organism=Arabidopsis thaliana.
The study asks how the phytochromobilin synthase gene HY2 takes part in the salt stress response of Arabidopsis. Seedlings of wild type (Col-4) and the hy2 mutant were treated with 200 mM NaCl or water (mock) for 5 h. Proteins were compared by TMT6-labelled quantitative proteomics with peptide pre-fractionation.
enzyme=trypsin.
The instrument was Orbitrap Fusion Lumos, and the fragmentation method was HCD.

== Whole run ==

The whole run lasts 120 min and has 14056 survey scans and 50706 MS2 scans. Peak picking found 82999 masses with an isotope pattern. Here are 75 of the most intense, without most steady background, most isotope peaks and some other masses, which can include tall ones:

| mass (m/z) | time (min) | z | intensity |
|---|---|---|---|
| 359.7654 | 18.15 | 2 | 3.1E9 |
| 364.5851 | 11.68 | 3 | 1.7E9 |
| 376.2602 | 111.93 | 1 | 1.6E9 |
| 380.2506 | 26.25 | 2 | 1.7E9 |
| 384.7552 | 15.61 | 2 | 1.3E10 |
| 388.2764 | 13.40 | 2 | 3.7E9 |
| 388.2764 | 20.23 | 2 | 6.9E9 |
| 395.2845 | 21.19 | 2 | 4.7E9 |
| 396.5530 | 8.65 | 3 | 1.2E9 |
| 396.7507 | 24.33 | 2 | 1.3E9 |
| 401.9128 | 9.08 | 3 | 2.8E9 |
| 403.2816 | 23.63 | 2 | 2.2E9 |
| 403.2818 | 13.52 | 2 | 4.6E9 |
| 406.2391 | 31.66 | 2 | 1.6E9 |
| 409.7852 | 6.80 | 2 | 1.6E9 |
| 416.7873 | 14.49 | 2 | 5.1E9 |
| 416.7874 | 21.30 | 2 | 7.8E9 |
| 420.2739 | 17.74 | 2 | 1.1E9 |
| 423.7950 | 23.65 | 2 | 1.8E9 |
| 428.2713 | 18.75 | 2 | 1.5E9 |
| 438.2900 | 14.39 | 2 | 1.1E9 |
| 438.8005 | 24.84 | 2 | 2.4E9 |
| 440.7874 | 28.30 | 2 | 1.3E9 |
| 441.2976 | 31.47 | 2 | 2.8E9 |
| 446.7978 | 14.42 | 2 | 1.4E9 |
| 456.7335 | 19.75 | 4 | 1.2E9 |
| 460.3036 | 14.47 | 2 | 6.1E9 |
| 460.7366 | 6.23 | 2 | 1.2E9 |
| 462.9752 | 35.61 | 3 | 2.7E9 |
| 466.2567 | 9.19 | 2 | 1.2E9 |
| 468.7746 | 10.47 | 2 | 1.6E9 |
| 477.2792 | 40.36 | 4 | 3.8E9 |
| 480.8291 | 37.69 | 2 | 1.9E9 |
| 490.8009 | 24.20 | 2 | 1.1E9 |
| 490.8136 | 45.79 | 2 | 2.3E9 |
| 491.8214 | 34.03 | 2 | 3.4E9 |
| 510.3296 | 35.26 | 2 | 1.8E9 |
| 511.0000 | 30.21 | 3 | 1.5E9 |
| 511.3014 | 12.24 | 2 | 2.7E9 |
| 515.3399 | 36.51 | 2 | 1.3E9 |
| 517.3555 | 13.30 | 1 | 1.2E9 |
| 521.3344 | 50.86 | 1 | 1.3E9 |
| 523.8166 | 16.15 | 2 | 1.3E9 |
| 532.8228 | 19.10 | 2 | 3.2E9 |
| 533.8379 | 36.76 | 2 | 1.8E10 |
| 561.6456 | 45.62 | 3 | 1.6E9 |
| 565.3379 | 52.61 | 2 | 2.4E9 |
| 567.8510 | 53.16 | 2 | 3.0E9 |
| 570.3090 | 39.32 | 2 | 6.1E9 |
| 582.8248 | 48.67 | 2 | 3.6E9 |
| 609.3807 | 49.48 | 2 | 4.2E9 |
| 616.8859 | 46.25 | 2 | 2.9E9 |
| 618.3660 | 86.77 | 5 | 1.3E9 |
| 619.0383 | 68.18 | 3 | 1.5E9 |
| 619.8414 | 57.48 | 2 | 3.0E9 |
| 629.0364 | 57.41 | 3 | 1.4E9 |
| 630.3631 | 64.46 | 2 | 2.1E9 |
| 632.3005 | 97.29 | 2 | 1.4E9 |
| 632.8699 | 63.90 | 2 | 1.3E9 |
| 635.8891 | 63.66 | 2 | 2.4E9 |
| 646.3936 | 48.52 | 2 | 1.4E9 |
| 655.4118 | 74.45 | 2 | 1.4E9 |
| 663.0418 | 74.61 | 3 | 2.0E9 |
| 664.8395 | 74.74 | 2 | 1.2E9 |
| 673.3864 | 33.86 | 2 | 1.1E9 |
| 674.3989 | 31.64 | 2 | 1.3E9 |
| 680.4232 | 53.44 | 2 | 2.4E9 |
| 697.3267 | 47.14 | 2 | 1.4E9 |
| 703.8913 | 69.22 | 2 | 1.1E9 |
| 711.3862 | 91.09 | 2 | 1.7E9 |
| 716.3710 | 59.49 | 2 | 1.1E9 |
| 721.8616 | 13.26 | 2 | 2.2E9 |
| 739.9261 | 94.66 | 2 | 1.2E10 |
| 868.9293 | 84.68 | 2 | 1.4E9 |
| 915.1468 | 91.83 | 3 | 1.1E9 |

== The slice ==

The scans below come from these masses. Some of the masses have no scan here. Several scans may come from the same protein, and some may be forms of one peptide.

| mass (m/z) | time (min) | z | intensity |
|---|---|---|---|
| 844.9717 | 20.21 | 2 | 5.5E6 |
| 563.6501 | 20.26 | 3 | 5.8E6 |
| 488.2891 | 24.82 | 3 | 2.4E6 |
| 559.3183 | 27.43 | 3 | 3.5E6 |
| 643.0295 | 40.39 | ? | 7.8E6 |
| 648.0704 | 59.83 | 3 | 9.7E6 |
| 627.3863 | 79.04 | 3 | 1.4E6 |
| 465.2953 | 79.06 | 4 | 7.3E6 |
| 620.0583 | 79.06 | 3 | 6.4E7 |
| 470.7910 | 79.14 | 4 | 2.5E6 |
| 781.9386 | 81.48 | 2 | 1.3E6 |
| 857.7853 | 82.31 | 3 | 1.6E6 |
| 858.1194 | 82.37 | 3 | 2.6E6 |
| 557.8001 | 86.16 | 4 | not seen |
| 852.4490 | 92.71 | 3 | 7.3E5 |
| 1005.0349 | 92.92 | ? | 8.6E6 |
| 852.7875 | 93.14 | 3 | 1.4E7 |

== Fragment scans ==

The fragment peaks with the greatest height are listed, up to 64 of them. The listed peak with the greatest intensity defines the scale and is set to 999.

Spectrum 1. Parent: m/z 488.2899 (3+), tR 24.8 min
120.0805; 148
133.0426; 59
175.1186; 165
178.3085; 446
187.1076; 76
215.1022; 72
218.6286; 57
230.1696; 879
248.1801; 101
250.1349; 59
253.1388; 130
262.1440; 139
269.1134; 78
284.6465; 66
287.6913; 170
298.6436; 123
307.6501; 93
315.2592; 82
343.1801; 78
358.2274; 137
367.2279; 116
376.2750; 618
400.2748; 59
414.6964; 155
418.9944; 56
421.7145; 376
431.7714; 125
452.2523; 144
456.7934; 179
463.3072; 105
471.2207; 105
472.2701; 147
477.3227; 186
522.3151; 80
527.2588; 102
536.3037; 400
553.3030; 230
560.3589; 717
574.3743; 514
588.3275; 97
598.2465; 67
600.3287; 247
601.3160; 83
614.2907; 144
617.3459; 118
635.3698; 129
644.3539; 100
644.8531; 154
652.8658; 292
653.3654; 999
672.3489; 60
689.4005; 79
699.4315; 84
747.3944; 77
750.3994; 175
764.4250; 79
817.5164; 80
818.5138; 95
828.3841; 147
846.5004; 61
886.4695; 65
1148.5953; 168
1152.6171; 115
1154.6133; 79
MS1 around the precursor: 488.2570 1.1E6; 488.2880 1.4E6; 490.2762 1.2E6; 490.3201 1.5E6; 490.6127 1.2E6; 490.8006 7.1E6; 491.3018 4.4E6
Match: [TMT6plex]-QNQFRPSK[TMT6plex] (98%)
Peak labels:
m/z 376.2750: y1
m/z 463.3072: y2
m/z 560.3589: y3
m/z 358.2274: b1
m/z 472.2701: b2
m/z 600.3287: b3
m/z 747.3944: b4
m/z 452.2523: b5²⁺
m/z 699.4315: y4-NH3
m/z 846.5004: y5-NH3
m/z 886.4695: b5-NH3
m/z 120.0805: Imm-F
m/z 230.1696: whole tag

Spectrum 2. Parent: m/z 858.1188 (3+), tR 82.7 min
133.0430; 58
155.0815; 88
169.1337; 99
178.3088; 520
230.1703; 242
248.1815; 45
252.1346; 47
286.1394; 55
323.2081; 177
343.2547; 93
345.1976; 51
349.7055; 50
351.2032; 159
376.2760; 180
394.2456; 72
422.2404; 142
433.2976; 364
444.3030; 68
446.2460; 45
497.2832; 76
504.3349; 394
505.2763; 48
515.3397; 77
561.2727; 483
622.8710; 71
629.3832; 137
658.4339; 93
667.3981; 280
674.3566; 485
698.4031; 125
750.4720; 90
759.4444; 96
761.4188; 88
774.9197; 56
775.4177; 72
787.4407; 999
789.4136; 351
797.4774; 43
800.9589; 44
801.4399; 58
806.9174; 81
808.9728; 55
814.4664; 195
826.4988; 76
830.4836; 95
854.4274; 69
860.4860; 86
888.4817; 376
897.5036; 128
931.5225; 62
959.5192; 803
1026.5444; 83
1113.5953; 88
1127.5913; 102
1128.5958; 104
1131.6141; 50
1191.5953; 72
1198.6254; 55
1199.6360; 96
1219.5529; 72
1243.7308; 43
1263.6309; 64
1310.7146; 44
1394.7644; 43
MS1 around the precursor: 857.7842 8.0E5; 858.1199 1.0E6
Match: [TMT6plex]-ITANC[Carbamidomethyl]VAPGPVATEM[Oxidation]FYAGK[TMT6plex] selected as M+1 (99%)
Peak labels:
m/z 376.2760: y1
m/z 433.2976: y2
m/z 504.3349: y3
m/z 667.3981: y4
m/z 814.4664: y5
m/z 1191.5953: y8
m/z 806.9174: y13²⁺
m/z 343.2547: b1
m/z 444.3030: b2
m/z 515.3397: b3
m/z 629.3832: b4
m/z 789.4136: b5
m/z 888.4817: b6
m/z 959.5192: b7
m/z 1113.5953: b9
m/z 897.5036: y6-CH4SO
m/z 1026.5444: y7-CH4SO
m/z 1127.5913: y8-CH4SO
m/z 1198.6254: y9-CH4SO
m/z 774.9197: y13-CH4SO²⁺
m/z 761.4188: a5
m/z 860.4860: a6
m/z 931.5225: a7
m/z 252.1346: int(PGP)
m/z 351.2032: int(PGPV)
m/z 422.2404: int(PGPVA)
m/z 133.0430: Imm-C(cam)
m/z 230.1703: whole tag
m/z 775.4177: y13-CH4SO²⁺ M+1
m/z 1128.5958: y8-CH4SO M+1
m/z 1199.6360: y9-CH4SO M+1

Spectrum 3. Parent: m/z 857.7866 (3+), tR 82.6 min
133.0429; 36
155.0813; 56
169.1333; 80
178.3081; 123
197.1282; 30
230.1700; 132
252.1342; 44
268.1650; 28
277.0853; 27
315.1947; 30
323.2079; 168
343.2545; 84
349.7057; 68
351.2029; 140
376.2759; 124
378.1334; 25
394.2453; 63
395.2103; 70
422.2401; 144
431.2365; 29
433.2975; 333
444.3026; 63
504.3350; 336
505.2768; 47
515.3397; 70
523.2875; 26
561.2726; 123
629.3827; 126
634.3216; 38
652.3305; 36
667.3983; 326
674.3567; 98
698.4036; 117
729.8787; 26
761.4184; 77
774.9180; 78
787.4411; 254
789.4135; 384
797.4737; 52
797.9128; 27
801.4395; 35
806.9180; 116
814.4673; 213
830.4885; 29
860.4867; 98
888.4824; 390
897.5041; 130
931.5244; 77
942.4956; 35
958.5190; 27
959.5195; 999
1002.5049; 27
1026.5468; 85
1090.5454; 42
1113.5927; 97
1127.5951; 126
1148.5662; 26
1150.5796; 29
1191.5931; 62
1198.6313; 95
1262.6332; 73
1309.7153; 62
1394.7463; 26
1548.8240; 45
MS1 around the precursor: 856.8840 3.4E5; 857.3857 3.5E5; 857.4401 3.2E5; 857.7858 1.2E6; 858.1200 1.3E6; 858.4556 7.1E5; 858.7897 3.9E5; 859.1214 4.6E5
Match: [TMT6plex]-ITANC[Carbamidomethyl]VAPGPVATEM[Oxidation]FYAGK[TMT6plex] (99%)
Peak labels:
m/z 376.2759: y1
m/z 433.2975: y2
m/z 504.3350: y3
m/z 667.3983: y4
m/z 814.4673: y5
m/z 1090.5454: y7
m/z 1191.5931: y8
m/z 1262.6332: y9
m/z 729.8787: y11²⁺
m/z 806.9180: y13²⁺
m/z 343.2545: b1
m/z 444.3026: b2
m/z 515.3397: b3
m/z 629.3827: b4
m/z 789.4135: b5
m/z 888.4824: b6
m/z 959.5195: b7
m/z 1113.5927: b9
m/z 1309.7153: b11
m/z 897.5041: y6-CH4SO
m/z 1026.5468: y7-CH4SO
m/z 1127.5951: y8-CH4SO
m/z 1198.6313: y9-CH4SO
m/z 1394.7463: y11-CH4SO
m/z 1548.8240: y13-CH4SO
m/z 774.9180: y13-CH4SO²⁺
m/z 797.9128: y13-H2O²⁺
m/z 942.4956: b7-NH3
m/z 761.4184: a5
m/z 860.4867: a6
m/z 931.5244: a7
m/z 155.0813: int(PG)
m/z 169.1333: int(PV-CO)
m/z 197.1282: int(PV)
m/z 252.1342: int(PGP)
m/z 268.1650: int(VAP)
m/z 277.0853: int(EM[Oxidation])
m/z 351.2029: int(PGPV)
m/z 378.1334: int(TEM[Oxidation])
m/z 422.2401: int(PGPVA)
m/z 523.2875: int(PGPVAT)
m/z 133.0429: Imm-C(cam)
m/z 230.1700: whole tag

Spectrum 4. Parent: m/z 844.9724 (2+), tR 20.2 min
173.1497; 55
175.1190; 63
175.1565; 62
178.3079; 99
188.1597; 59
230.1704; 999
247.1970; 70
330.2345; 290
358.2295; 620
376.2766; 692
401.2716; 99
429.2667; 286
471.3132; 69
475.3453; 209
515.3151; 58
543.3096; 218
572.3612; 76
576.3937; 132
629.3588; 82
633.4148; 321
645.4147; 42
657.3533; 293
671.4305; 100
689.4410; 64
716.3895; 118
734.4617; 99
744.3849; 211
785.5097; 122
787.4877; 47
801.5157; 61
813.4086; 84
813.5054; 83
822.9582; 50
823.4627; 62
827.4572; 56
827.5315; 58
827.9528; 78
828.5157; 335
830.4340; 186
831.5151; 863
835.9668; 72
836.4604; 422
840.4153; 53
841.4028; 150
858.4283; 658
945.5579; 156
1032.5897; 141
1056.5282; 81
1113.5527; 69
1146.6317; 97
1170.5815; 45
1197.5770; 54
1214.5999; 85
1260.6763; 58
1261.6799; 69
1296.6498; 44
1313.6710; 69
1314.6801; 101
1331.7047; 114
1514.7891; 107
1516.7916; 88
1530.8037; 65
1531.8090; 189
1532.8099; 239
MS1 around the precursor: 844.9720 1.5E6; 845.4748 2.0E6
Match: [TMT6plex]-QANNSNPTGTVK[TMT6plex] (99%)
Peak labels:
m/z 376.2766: y1
m/z 475.3453: y2
m/z 576.3937: y3
m/z 633.4148: y4
m/z 734.4617: y5
m/z 831.5151: y6
m/z 945.5579: y7
m/z 1032.5897: y8
m/z 1146.6317: y9
m/z 1260.6763: y10
m/z 1331.7047: y11
m/z 358.2295: b1
m/z 429.2667: b2
m/z 543.3096: b3
m/z 657.3533: b4
m/z 744.3849: b5
m/z 858.4283: b6
m/z 1056.5282: b8
m/z 1113.5527: b9
m/z 1214.5999: b10
m/z 1313.6710: b11
m/z 813.5054: y6-H2O
m/z 1314.6801: y11-NH3
m/z 840.4153: b6-H2O
m/z 841.4028: b6-NH3
m/z 1197.5770: b10-NH3
m/z 1296.6498: b11-NH3
m/z 330.2345: a1
m/z 401.2716: a2
m/z 515.3151: a3
m/z 629.3588: a4
m/z 716.3895: a5
m/z 830.4340: a6
m/z 835.9668: p-H2O²⁺
m/z 836.4604: p-NH3²⁺
m/z 230.1704: whole tag
m/z 1261.6799: y10 M+1

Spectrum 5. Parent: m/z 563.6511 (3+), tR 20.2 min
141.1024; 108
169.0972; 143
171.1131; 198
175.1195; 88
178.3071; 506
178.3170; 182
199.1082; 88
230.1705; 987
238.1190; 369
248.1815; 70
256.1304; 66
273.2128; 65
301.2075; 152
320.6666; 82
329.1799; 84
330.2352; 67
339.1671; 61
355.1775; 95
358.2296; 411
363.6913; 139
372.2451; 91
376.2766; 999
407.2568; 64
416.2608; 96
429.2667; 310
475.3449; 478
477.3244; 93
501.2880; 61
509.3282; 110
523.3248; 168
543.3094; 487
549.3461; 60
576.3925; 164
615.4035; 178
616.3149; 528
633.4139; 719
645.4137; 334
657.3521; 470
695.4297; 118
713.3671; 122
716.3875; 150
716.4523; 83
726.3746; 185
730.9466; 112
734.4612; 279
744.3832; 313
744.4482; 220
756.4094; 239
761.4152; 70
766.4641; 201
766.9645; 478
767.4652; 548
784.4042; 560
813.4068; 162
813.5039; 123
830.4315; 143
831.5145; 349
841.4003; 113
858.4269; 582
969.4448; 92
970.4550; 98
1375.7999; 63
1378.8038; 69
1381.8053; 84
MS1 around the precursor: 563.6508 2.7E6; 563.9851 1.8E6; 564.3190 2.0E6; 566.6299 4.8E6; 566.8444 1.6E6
The same neutral mass as scan 4, in a different charge state and at about the same time. The peaks in common include that scan's b5, b6, y1, y2, y3, y4, y5 and y6.
Match: [TMT6plex]-QANNSNPTGTVK[TMT6plex] (99%)
Peak labels:
m/z 376.2766: y1
m/z 475.3449: y2
m/z 576.3925: y3
m/z 633.4139: y4
m/z 734.4612: y5
m/z 831.5145: y6
m/z 416.2608: y6²⁺
m/z 358.2296: b1
m/z 429.2667: b2
m/z 543.3094: b3
m/z 657.3521: b4
m/z 744.3832: b5
m/z 858.4269: b6
m/z 615.4035: y4-H2O
m/z 716.4523: y5-H2O
m/z 813.5039: y6-H2O
m/z 407.2568: y6-H2O²⁺
m/z 726.3746: b5-H2O
m/z 841.4003: b6-NH3
m/z 330.2352: a1
m/z 716.3875: a5
m/z 830.4315: a6
m/z 171.1131: int(PT-CO)
m/z 199.1082: int(PT)
m/z 238.1190: int(PTG-H2O)
m/z 256.1304: int(PTG)
m/z 230.1705: whole tag

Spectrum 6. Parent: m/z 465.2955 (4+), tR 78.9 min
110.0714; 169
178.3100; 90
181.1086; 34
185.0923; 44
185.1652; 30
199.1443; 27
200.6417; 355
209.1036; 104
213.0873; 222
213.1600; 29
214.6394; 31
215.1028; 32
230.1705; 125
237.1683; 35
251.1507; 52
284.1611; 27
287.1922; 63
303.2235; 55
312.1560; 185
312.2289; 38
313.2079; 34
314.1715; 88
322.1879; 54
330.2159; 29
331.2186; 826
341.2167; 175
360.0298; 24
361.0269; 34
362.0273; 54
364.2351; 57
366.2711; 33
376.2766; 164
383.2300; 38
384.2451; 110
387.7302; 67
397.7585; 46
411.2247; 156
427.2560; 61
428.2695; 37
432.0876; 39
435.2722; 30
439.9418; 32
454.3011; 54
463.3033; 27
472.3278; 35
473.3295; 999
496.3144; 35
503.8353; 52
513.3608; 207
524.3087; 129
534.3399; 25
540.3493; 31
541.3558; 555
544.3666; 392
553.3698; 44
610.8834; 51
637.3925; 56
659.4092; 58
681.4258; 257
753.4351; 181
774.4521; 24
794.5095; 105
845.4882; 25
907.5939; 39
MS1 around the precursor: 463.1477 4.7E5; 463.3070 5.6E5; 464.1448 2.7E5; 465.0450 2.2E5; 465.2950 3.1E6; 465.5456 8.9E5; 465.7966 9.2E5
Match: [TMT6plex]-TPLPDVVIIHAPK[TMT6plex] (99%)
Peak labels:
m/z 376.2766: y1
m/z 473.3295: y2
m/z 237.1683: y2²⁺
m/z 544.3666: y3
m/z 681.4258: y4
m/z 341.2167: y4²⁺
m/z 794.5095: y5
m/z 397.7585: y5²⁺
m/z 907.5939: y6
m/z 454.3011: y6²⁺
m/z 503.8353: y7²⁺
m/z 553.3698: y8²⁺
m/z 610.8834: y9²⁺
m/z 659.4092: y10²⁺
m/z 439.9418: y10³⁺
m/z 331.2186: b1
m/z 428.2695: b2
m/z 541.3558: b3
m/z 753.4351: b5
m/z 303.2235: a1
m/z 513.3608: a3
m/z 181.1086: int(HA-CO)
m/z 185.0923: int(PD-CO)
m/z 185.1652: int(VI-CO)
m/z 199.1443: int(VV)
m/z 209.1036: int(HA)
m/z 213.0873: int(PD)
m/z 213.1600: int(VI)
m/z 215.1028: int(DV)
m/z 251.1507: int(IH)
m/z 312.1560: int(PDV)
m/z 312.2289: int(VVI)
m/z 314.1715: int(DVV)
m/z 322.1879: int(IHA)
m/z 364.2351: int(IIH)
m/z 411.2247: int(PDVV)
m/z 427.2560: int(DVVI)
m/z 435.2722: int(IIHA)
m/z 463.3033: int(VIIH)
m/z 524.3087: int(PDVVI)
m/z 637.3925: int(PDVVII)
m/z 110.0714: Imm-H
m/z 230.1705: whole tag

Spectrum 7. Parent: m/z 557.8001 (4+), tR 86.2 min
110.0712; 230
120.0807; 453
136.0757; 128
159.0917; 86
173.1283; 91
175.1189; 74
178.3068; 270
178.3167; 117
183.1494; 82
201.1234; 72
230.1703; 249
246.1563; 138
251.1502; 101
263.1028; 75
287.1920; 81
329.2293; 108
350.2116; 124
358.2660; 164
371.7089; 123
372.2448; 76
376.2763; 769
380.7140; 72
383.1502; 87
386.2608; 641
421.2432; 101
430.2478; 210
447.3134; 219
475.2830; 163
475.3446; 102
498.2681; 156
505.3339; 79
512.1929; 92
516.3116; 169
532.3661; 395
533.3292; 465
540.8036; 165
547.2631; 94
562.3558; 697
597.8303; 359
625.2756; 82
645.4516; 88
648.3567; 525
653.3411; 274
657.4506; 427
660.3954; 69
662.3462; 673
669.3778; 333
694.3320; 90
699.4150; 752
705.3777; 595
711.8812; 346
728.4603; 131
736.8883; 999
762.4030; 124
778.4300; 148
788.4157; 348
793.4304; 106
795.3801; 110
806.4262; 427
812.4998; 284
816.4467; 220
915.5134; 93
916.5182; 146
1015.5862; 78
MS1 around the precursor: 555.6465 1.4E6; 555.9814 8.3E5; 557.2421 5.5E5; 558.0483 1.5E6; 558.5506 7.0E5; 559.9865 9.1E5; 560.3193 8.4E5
Match: [TMT6plex]-GVFDGTVENMHLHWK[TMT6plex] (99%)
Peak labels:
m/z 376.2763: y1
m/z 562.3558: y2
m/z 699.4150: y3
m/z 350.2116: y3²⁺
m/z 812.4998: y4
m/z 475.2830: y5²⁺
m/z 540.8036: y6²⁺
m/z 597.8303: y7²⁺
m/z 662.3462: y8²⁺
m/z 711.8812: y9²⁺
m/z 762.4030: y10²⁺
m/z 287.1920: b1
m/z 386.2608: b2
m/z 533.3292: b3
m/z 648.3567: b4
m/z 705.3777: b5
m/z 806.4262: b6
m/z 653.3411: y8-H2O²⁺
m/z 788.4157: b6-H2O
m/z 358.2660: a2
m/z 505.3339: a3
m/z 778.4300: a6
m/z 173.1283: int(TV-CO)
m/z 201.1234: int(TV)
m/z 251.1502: int(HL)
m/z 263.1028: int(FD)
m/z 383.1502: int(NMH)
m/z 512.1929: int(ENMH)
m/z 110.0712: Imm-H
m/z 120.0807: Imm-F
m/z 159.0917: Imm-W
m/z 230.1703: whole tag
Another precursor seems to contribute: [TMT6plex]-AAPAEFVVPLAK[TMT6plex] (3+), giving b2 372.2448, y2 447.3134, y4 657.4506, b5 669.3778, b6 816.4467, b7 915.5134

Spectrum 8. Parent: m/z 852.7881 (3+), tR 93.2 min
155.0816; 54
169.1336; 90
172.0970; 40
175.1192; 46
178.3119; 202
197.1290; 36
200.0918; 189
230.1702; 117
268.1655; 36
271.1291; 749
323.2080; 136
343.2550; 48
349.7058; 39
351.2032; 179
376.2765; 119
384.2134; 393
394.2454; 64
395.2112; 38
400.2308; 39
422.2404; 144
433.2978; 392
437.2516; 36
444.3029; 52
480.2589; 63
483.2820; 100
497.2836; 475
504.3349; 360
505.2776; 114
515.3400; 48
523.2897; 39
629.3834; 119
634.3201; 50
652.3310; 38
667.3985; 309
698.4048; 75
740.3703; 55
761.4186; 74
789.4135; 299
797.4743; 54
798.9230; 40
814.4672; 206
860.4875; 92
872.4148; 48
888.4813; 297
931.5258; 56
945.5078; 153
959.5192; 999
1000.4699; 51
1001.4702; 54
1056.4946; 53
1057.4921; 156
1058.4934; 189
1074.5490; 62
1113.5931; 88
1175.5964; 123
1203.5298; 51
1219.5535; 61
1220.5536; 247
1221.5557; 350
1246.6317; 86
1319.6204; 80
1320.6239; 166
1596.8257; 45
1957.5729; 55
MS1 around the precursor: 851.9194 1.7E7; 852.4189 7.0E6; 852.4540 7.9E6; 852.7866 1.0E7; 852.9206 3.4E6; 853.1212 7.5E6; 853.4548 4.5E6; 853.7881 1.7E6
Match: [TMT6plex]-ITANC[Carbamidomethyl]VAPGPVATEMFYAGK[TMT6plex] selected as M+1 (99%)
Peak labels:
m/z 376.2765: y1
m/z 433.2978: y2
m/z 504.3349: y3
m/z 667.3985: y4
m/z 814.4672: y5
m/z 945.5078: y6
m/z 1074.5490: y7
m/z 1175.5964: y8
m/z 1246.6317: y9
m/z 1596.8257: y13
m/z 798.9230: y13²⁺
m/z 343.2550: b1
m/z 444.3029: b2
m/z 515.3400: b3
m/z 629.3834: b4
m/z 789.4135: b5
m/z 888.4813: b6
m/z 959.5192: b7
m/z 1113.5931: b9
m/z 761.4186: a5
m/z 860.4875: a6
m/z 931.5258: a7
m/z 155.0816: int(PG)
m/z 169.1336: int(PV-CO)
m/z 197.1290: int(PV)
m/z 268.1655: int(VAP)
m/z 351.2032: int(PGPV)
m/z 422.2404: int(PGPVA)
m/z 523.2897: int(PGPVAT)
m/z 230.1702: whole tag

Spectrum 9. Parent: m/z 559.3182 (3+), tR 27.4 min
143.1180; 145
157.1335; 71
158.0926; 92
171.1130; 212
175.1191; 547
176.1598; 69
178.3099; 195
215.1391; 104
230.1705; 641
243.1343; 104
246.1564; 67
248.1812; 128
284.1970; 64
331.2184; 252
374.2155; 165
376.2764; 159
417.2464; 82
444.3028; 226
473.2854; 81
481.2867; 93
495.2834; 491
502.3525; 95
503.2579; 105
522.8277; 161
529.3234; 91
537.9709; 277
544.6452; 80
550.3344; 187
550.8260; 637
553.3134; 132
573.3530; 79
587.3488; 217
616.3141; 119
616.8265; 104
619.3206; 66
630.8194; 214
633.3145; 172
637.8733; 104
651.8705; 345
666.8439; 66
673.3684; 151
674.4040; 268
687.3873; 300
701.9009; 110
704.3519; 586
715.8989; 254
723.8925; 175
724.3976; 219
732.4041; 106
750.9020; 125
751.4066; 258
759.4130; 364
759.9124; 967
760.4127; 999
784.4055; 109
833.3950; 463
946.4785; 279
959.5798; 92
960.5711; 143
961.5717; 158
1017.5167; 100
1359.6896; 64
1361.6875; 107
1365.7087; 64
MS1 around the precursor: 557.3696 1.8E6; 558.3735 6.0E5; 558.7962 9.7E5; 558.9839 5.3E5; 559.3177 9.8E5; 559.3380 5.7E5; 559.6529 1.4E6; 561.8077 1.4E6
Match: [TMT6plex]-TLQDK[TMT6plex]EEQAR (99%)
Peak labels:
m/z 175.1191: y1
m/z 246.1564: y2
m/z 374.2155: y3
m/z 503.2579: y4
m/z 495.2834: y6²⁺
m/z 616.8265: y8²⁺
m/z 673.3684: y9²⁺
m/z 331.2184: b1
m/z 444.3028: b2
m/z 687.3873: b4
m/z 522.8277: b5²⁺
m/z 587.3488: b6²⁺
m/z 651.8705: b7²⁺
m/z 715.8989: b8²⁺
m/z 158.0926: y1-NH3
m/z 553.3134: p-H2O³⁺
m/z 230.1705: whole tag

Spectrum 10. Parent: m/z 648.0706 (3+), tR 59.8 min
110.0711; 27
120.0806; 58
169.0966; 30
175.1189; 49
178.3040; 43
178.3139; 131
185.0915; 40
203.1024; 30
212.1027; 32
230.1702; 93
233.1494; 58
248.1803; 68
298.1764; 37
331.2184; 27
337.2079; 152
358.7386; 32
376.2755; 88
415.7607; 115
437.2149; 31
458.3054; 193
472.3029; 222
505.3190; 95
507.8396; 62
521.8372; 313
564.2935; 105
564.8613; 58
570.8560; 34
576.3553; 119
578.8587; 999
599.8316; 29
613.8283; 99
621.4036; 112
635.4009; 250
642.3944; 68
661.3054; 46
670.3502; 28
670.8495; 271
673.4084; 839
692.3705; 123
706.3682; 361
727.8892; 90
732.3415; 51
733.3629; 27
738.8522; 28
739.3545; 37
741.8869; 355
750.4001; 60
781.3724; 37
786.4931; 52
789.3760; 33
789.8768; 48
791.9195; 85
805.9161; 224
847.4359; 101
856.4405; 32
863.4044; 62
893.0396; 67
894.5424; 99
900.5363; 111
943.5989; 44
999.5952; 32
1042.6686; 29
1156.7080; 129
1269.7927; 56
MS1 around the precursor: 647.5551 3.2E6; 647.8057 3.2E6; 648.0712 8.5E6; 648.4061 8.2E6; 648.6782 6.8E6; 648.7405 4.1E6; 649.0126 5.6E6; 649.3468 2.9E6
Match: [TMT6plex]-K[TMT6plex]ENLVNIPAEK[TMT6plex] (99%)
Peak labels:
m/z 376.2755: y1
m/z 505.3190: y2
m/z 576.3553: y3
m/z 673.4084: y4
m/z 337.2079: y4²⁺
m/z 786.4931: y5
m/z 900.5363: y6
m/z 999.5952: y7
m/z 358.7386: b2²⁺
m/z 415.7607: b3²⁺
m/z 943.5989: b4
m/z 472.3029: b4²⁺
m/z 1042.6686: b5
m/z 521.8372: b5²⁺
m/z 1156.7080: b6
m/z 578.8587: b6²⁺
m/z 1269.7927: b7
m/z 635.4009: b7²⁺
m/z 642.3944: p-NH3³⁺
m/z 169.0966: int(PA)
m/z 230.1702: whole tag

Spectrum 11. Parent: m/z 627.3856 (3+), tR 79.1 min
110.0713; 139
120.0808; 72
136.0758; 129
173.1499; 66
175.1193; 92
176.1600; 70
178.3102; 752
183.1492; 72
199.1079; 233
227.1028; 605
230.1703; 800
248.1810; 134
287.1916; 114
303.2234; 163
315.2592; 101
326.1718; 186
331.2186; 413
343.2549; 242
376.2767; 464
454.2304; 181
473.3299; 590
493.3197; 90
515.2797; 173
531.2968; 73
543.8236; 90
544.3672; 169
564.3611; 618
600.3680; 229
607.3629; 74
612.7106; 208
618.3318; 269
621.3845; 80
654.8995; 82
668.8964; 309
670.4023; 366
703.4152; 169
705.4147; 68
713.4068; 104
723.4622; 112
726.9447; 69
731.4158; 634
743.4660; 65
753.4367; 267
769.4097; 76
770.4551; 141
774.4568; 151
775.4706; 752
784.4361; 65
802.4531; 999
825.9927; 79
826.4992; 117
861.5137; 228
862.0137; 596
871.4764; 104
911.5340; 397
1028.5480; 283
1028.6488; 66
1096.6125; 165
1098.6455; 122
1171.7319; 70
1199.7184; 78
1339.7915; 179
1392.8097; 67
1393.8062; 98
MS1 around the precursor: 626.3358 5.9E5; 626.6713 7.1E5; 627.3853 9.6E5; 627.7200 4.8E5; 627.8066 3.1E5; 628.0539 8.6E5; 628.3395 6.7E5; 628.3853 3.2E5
Match: none found

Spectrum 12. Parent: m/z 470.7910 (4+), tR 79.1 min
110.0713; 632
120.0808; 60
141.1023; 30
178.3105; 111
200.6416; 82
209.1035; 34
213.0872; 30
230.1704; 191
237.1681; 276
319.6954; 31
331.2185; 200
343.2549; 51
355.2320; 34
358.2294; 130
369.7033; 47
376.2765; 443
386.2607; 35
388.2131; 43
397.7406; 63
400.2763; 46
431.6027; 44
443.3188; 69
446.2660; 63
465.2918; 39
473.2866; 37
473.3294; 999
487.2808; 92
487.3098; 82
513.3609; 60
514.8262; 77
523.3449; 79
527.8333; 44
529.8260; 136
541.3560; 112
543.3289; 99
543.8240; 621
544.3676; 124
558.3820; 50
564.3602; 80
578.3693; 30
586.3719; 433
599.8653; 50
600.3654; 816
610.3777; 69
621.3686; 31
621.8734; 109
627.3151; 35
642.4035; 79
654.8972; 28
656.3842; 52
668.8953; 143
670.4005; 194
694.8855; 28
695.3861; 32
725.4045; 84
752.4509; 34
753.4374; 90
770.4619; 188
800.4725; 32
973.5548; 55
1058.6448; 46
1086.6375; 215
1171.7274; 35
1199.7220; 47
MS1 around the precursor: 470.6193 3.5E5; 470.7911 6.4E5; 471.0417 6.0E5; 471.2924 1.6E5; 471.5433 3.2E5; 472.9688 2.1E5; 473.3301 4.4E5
Match: no confident match

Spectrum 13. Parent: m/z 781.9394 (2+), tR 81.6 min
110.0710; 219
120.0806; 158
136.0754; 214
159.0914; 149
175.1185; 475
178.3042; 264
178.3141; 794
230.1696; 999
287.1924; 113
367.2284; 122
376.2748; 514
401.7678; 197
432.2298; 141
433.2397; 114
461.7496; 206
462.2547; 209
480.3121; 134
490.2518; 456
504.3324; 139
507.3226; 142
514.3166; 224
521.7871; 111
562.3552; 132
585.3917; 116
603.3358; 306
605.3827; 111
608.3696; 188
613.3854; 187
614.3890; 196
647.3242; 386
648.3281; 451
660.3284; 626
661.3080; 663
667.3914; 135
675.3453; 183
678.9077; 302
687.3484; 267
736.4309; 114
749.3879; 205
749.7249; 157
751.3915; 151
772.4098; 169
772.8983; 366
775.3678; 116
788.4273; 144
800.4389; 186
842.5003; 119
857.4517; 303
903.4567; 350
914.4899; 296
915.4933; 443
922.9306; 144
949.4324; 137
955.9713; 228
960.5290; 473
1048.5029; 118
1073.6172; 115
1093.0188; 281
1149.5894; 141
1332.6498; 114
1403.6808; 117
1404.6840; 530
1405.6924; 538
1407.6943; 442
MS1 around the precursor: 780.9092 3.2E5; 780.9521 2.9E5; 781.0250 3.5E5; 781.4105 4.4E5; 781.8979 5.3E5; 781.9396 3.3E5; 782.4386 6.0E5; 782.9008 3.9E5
Match: [TMT6plex]-MEIPETAWK[TMT6plex] (90%)
Peak labels:
m/z 376.2748: y1
m/z 562.3552: y2
m/z 960.5290: y6
m/z 1073.6172: y7
m/z 490.2518: b2
m/z 603.3358: b3
m/z 462.2547: a2
m/z 159.0914: Imm-W
m/z 230.1696: whole tag
Another precursor seems to contribute: [TMT6plex]-GLNVWDSFTHR (2+), giving y1 175.1185, b3 514.3166, b4 613.3854, y5 647.3242, b6 914.4899

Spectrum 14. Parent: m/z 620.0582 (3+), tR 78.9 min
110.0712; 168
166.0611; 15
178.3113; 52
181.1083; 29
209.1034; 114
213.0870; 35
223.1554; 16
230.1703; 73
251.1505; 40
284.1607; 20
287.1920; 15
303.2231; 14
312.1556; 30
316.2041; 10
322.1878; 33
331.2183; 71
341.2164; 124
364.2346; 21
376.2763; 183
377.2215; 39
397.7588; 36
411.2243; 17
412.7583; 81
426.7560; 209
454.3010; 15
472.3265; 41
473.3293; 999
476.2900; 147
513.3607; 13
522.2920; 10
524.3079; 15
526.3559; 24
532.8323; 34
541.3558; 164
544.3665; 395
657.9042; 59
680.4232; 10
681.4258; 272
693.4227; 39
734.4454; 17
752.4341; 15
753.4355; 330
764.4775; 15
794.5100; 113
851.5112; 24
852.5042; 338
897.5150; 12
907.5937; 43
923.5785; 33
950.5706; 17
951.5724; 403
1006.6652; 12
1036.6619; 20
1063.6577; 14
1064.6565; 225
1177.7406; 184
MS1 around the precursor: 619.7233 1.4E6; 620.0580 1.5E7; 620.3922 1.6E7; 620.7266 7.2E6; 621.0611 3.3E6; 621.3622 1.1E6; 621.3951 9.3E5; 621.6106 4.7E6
Same neutral mass as scan 6, at another charge and at about the same time. Recurring here: that scan's y2, y3, y4, y4²⁺, y5, y5²⁺, y6 and y6²⁺.
Match: [TMT6plex]-TPLPDVVIIHAPK[TMT6plex] (99%)
Peak labels:
m/z 376.2763: y1
m/z 473.3293: y2
m/z 544.3665: y3
m/z 681.4258: y4
m/z 341.2164: y4²⁺
m/z 794.5100: y5
m/z 397.7588: y5²⁺
m/z 907.5937: y6
m/z 454.3010: y6²⁺
m/z 1006.6652: y7
m/z 764.4775: y12²⁺
m/z 331.2183: b1
m/z 541.3558: b3
m/z 753.4355: b5
m/z 852.5042: b6
m/z 951.5724: b7
m/z 1064.6565: b8
m/z 1177.7406: b9
m/z 657.9042: b10²⁺
m/z 693.4227: b11²⁺
m/z 526.3559: y3-H2O
m/z 303.2231: a1
m/z 513.3607: a3
m/z 923.5785: a7
m/z 1036.6619: a8
m/z 181.1083: int(HA-CO)
m/z 209.1034: int(HA)
m/z 213.0870: int(PD)
m/z 223.1554: int(IH-CO)
m/z 251.1505: int(IH)
m/z 312.1556: int(PDV)
m/z 322.1878: int(IHA)
m/z 364.2346: int(IIH)
m/z 411.2243: int(PDVV)
m/z 522.2920: int(PLPDV)
m/z 524.3079: int(PDVVI)
m/z 110.0712: Imm-H
m/z 230.1703: whole tag

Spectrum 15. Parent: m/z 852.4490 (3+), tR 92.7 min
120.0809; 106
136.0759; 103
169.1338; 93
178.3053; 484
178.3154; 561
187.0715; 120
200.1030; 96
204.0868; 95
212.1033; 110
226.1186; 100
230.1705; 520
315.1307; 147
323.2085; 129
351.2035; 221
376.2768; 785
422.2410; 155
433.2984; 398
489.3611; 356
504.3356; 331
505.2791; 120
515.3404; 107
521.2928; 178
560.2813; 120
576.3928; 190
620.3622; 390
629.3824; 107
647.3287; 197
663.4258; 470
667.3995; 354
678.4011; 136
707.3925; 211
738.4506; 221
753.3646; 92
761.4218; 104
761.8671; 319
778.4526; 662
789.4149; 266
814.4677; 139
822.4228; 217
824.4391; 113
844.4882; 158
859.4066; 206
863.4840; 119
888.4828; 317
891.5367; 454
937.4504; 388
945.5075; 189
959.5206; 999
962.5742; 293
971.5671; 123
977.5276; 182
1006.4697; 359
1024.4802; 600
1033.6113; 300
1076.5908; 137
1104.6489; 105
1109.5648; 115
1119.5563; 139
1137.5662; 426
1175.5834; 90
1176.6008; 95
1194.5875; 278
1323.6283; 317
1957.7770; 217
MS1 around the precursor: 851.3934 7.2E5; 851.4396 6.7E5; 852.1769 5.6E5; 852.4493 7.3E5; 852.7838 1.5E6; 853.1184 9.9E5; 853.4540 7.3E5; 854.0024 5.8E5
Against scan 3, this peptide measures about 16.01 Da lighter. Recurring here: that scan's b5, b6, b7, y1, y2, y3, y4 and y5.
Match: [TMT6plex]-ITANC[Carbamidomethyl]VAPGPVATEMFYAGK[TMT6plex] (99%)
Peak labels:
m/z 376.2768: y1
m/z 433.2984: y2
m/z 504.3356: y3
m/z 667.3995: y4
m/z 814.4677: y5
m/z 945.5075: y6
m/z 515.3404: b3
m/z 629.3824: b4
m/z 789.4149: b5
m/z 888.4828: b6
m/z 959.5206: b7
m/z 761.4218: a5
m/z 226.1186: int(APG)
m/z 351.2035: int(PGPV)
m/z 422.2410: int(PGPVA)
m/z 120.0809: Imm-F
m/z 136.0759: Imm-Y
m/z 230.1705: whole tag

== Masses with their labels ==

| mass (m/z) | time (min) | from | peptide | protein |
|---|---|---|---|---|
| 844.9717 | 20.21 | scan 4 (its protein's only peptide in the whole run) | [TMT6plex]-QANNSNPTGTVK[TMT6plex] | AHL13 (rests on one peptide) |
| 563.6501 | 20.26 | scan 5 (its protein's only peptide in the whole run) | [TMT6plex]-QANNSNPTGTVK[TMT6plex] | AHL13 (rests on one peptide) |
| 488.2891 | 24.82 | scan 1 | [TMT6plex]-QNQFRPSK[TMT6plex] | CFM3B |
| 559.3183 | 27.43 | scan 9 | [TMT6plex]-TLQDK[TMT6plex]EEQAR | CFM3B |
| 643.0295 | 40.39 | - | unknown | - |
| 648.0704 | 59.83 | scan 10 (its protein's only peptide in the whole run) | [TMT6plex]-K[TMT6plex]ENLVNIPAEK[TMT6plex] | ADK2 (rests on one peptide) |
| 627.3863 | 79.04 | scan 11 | unknown | - |
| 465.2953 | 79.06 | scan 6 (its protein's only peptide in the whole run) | [TMT6plex]-TPLPDVVIIHAPK[TMT6plex] | RPS3A (rests on one peptide) |
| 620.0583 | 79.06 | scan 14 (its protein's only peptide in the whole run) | [TMT6plex]-TPLPDVVIIHAPK[TMT6plex] | RPS3A (rests on one peptide) |
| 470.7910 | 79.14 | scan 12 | unknown | - |
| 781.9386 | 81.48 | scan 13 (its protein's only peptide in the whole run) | [TMT6plex]-MEIPETAWK[TMT6plex] | At2g30320 (rests on one peptide) |
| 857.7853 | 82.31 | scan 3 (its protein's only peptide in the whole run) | [TMT6plex]-ITANC[Carbamidomethyl]VAPGPVATEM[Oxidation]FYAGK[TMT6plex] | hypothetical protein (A0A7G2EWV0) (rests on one peptide) |
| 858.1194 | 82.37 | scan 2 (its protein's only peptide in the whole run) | [TMT6plex]-ITANC[Carbamidomethyl]VAPGPVATEM[Oxidation]FYAGK[TMT6plex] selected as M+1 | hypothetical protein (A0A7G2EWV0) (rests on one peptide) |
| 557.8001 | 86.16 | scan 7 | [TMT6plex]-GVFDGTVENMHLHWK[TMT6plex] | CFM3B (or a close relative) |
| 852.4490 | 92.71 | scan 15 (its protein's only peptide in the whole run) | [TMT6plex]-ITANC[Carbamidomethyl]VAPGPVATEMFYAGK[TMT6plex] | hypothetical protein (A0A7G2EWV0) (rests on one peptide) |
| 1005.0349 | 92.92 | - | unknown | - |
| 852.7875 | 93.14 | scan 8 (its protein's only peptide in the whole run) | [TMT6plex]-ITANC[Carbamidomethyl]VAPGPVATEMFYAGK[TMT6plex] selected as M+1 | hypothetical protein (A0A7G2EWV0) (rests on one peptide) |

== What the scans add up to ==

- Scans 1, 7 and 9: 3 peptides of CRM-domain containing factor CFM3B, chloroplastic (CFM3B, F4JVH1). These scans cover residues 80-87, 559-568 and 690-704 of its 907 residues. 1 of the peptides could also come from a close relative.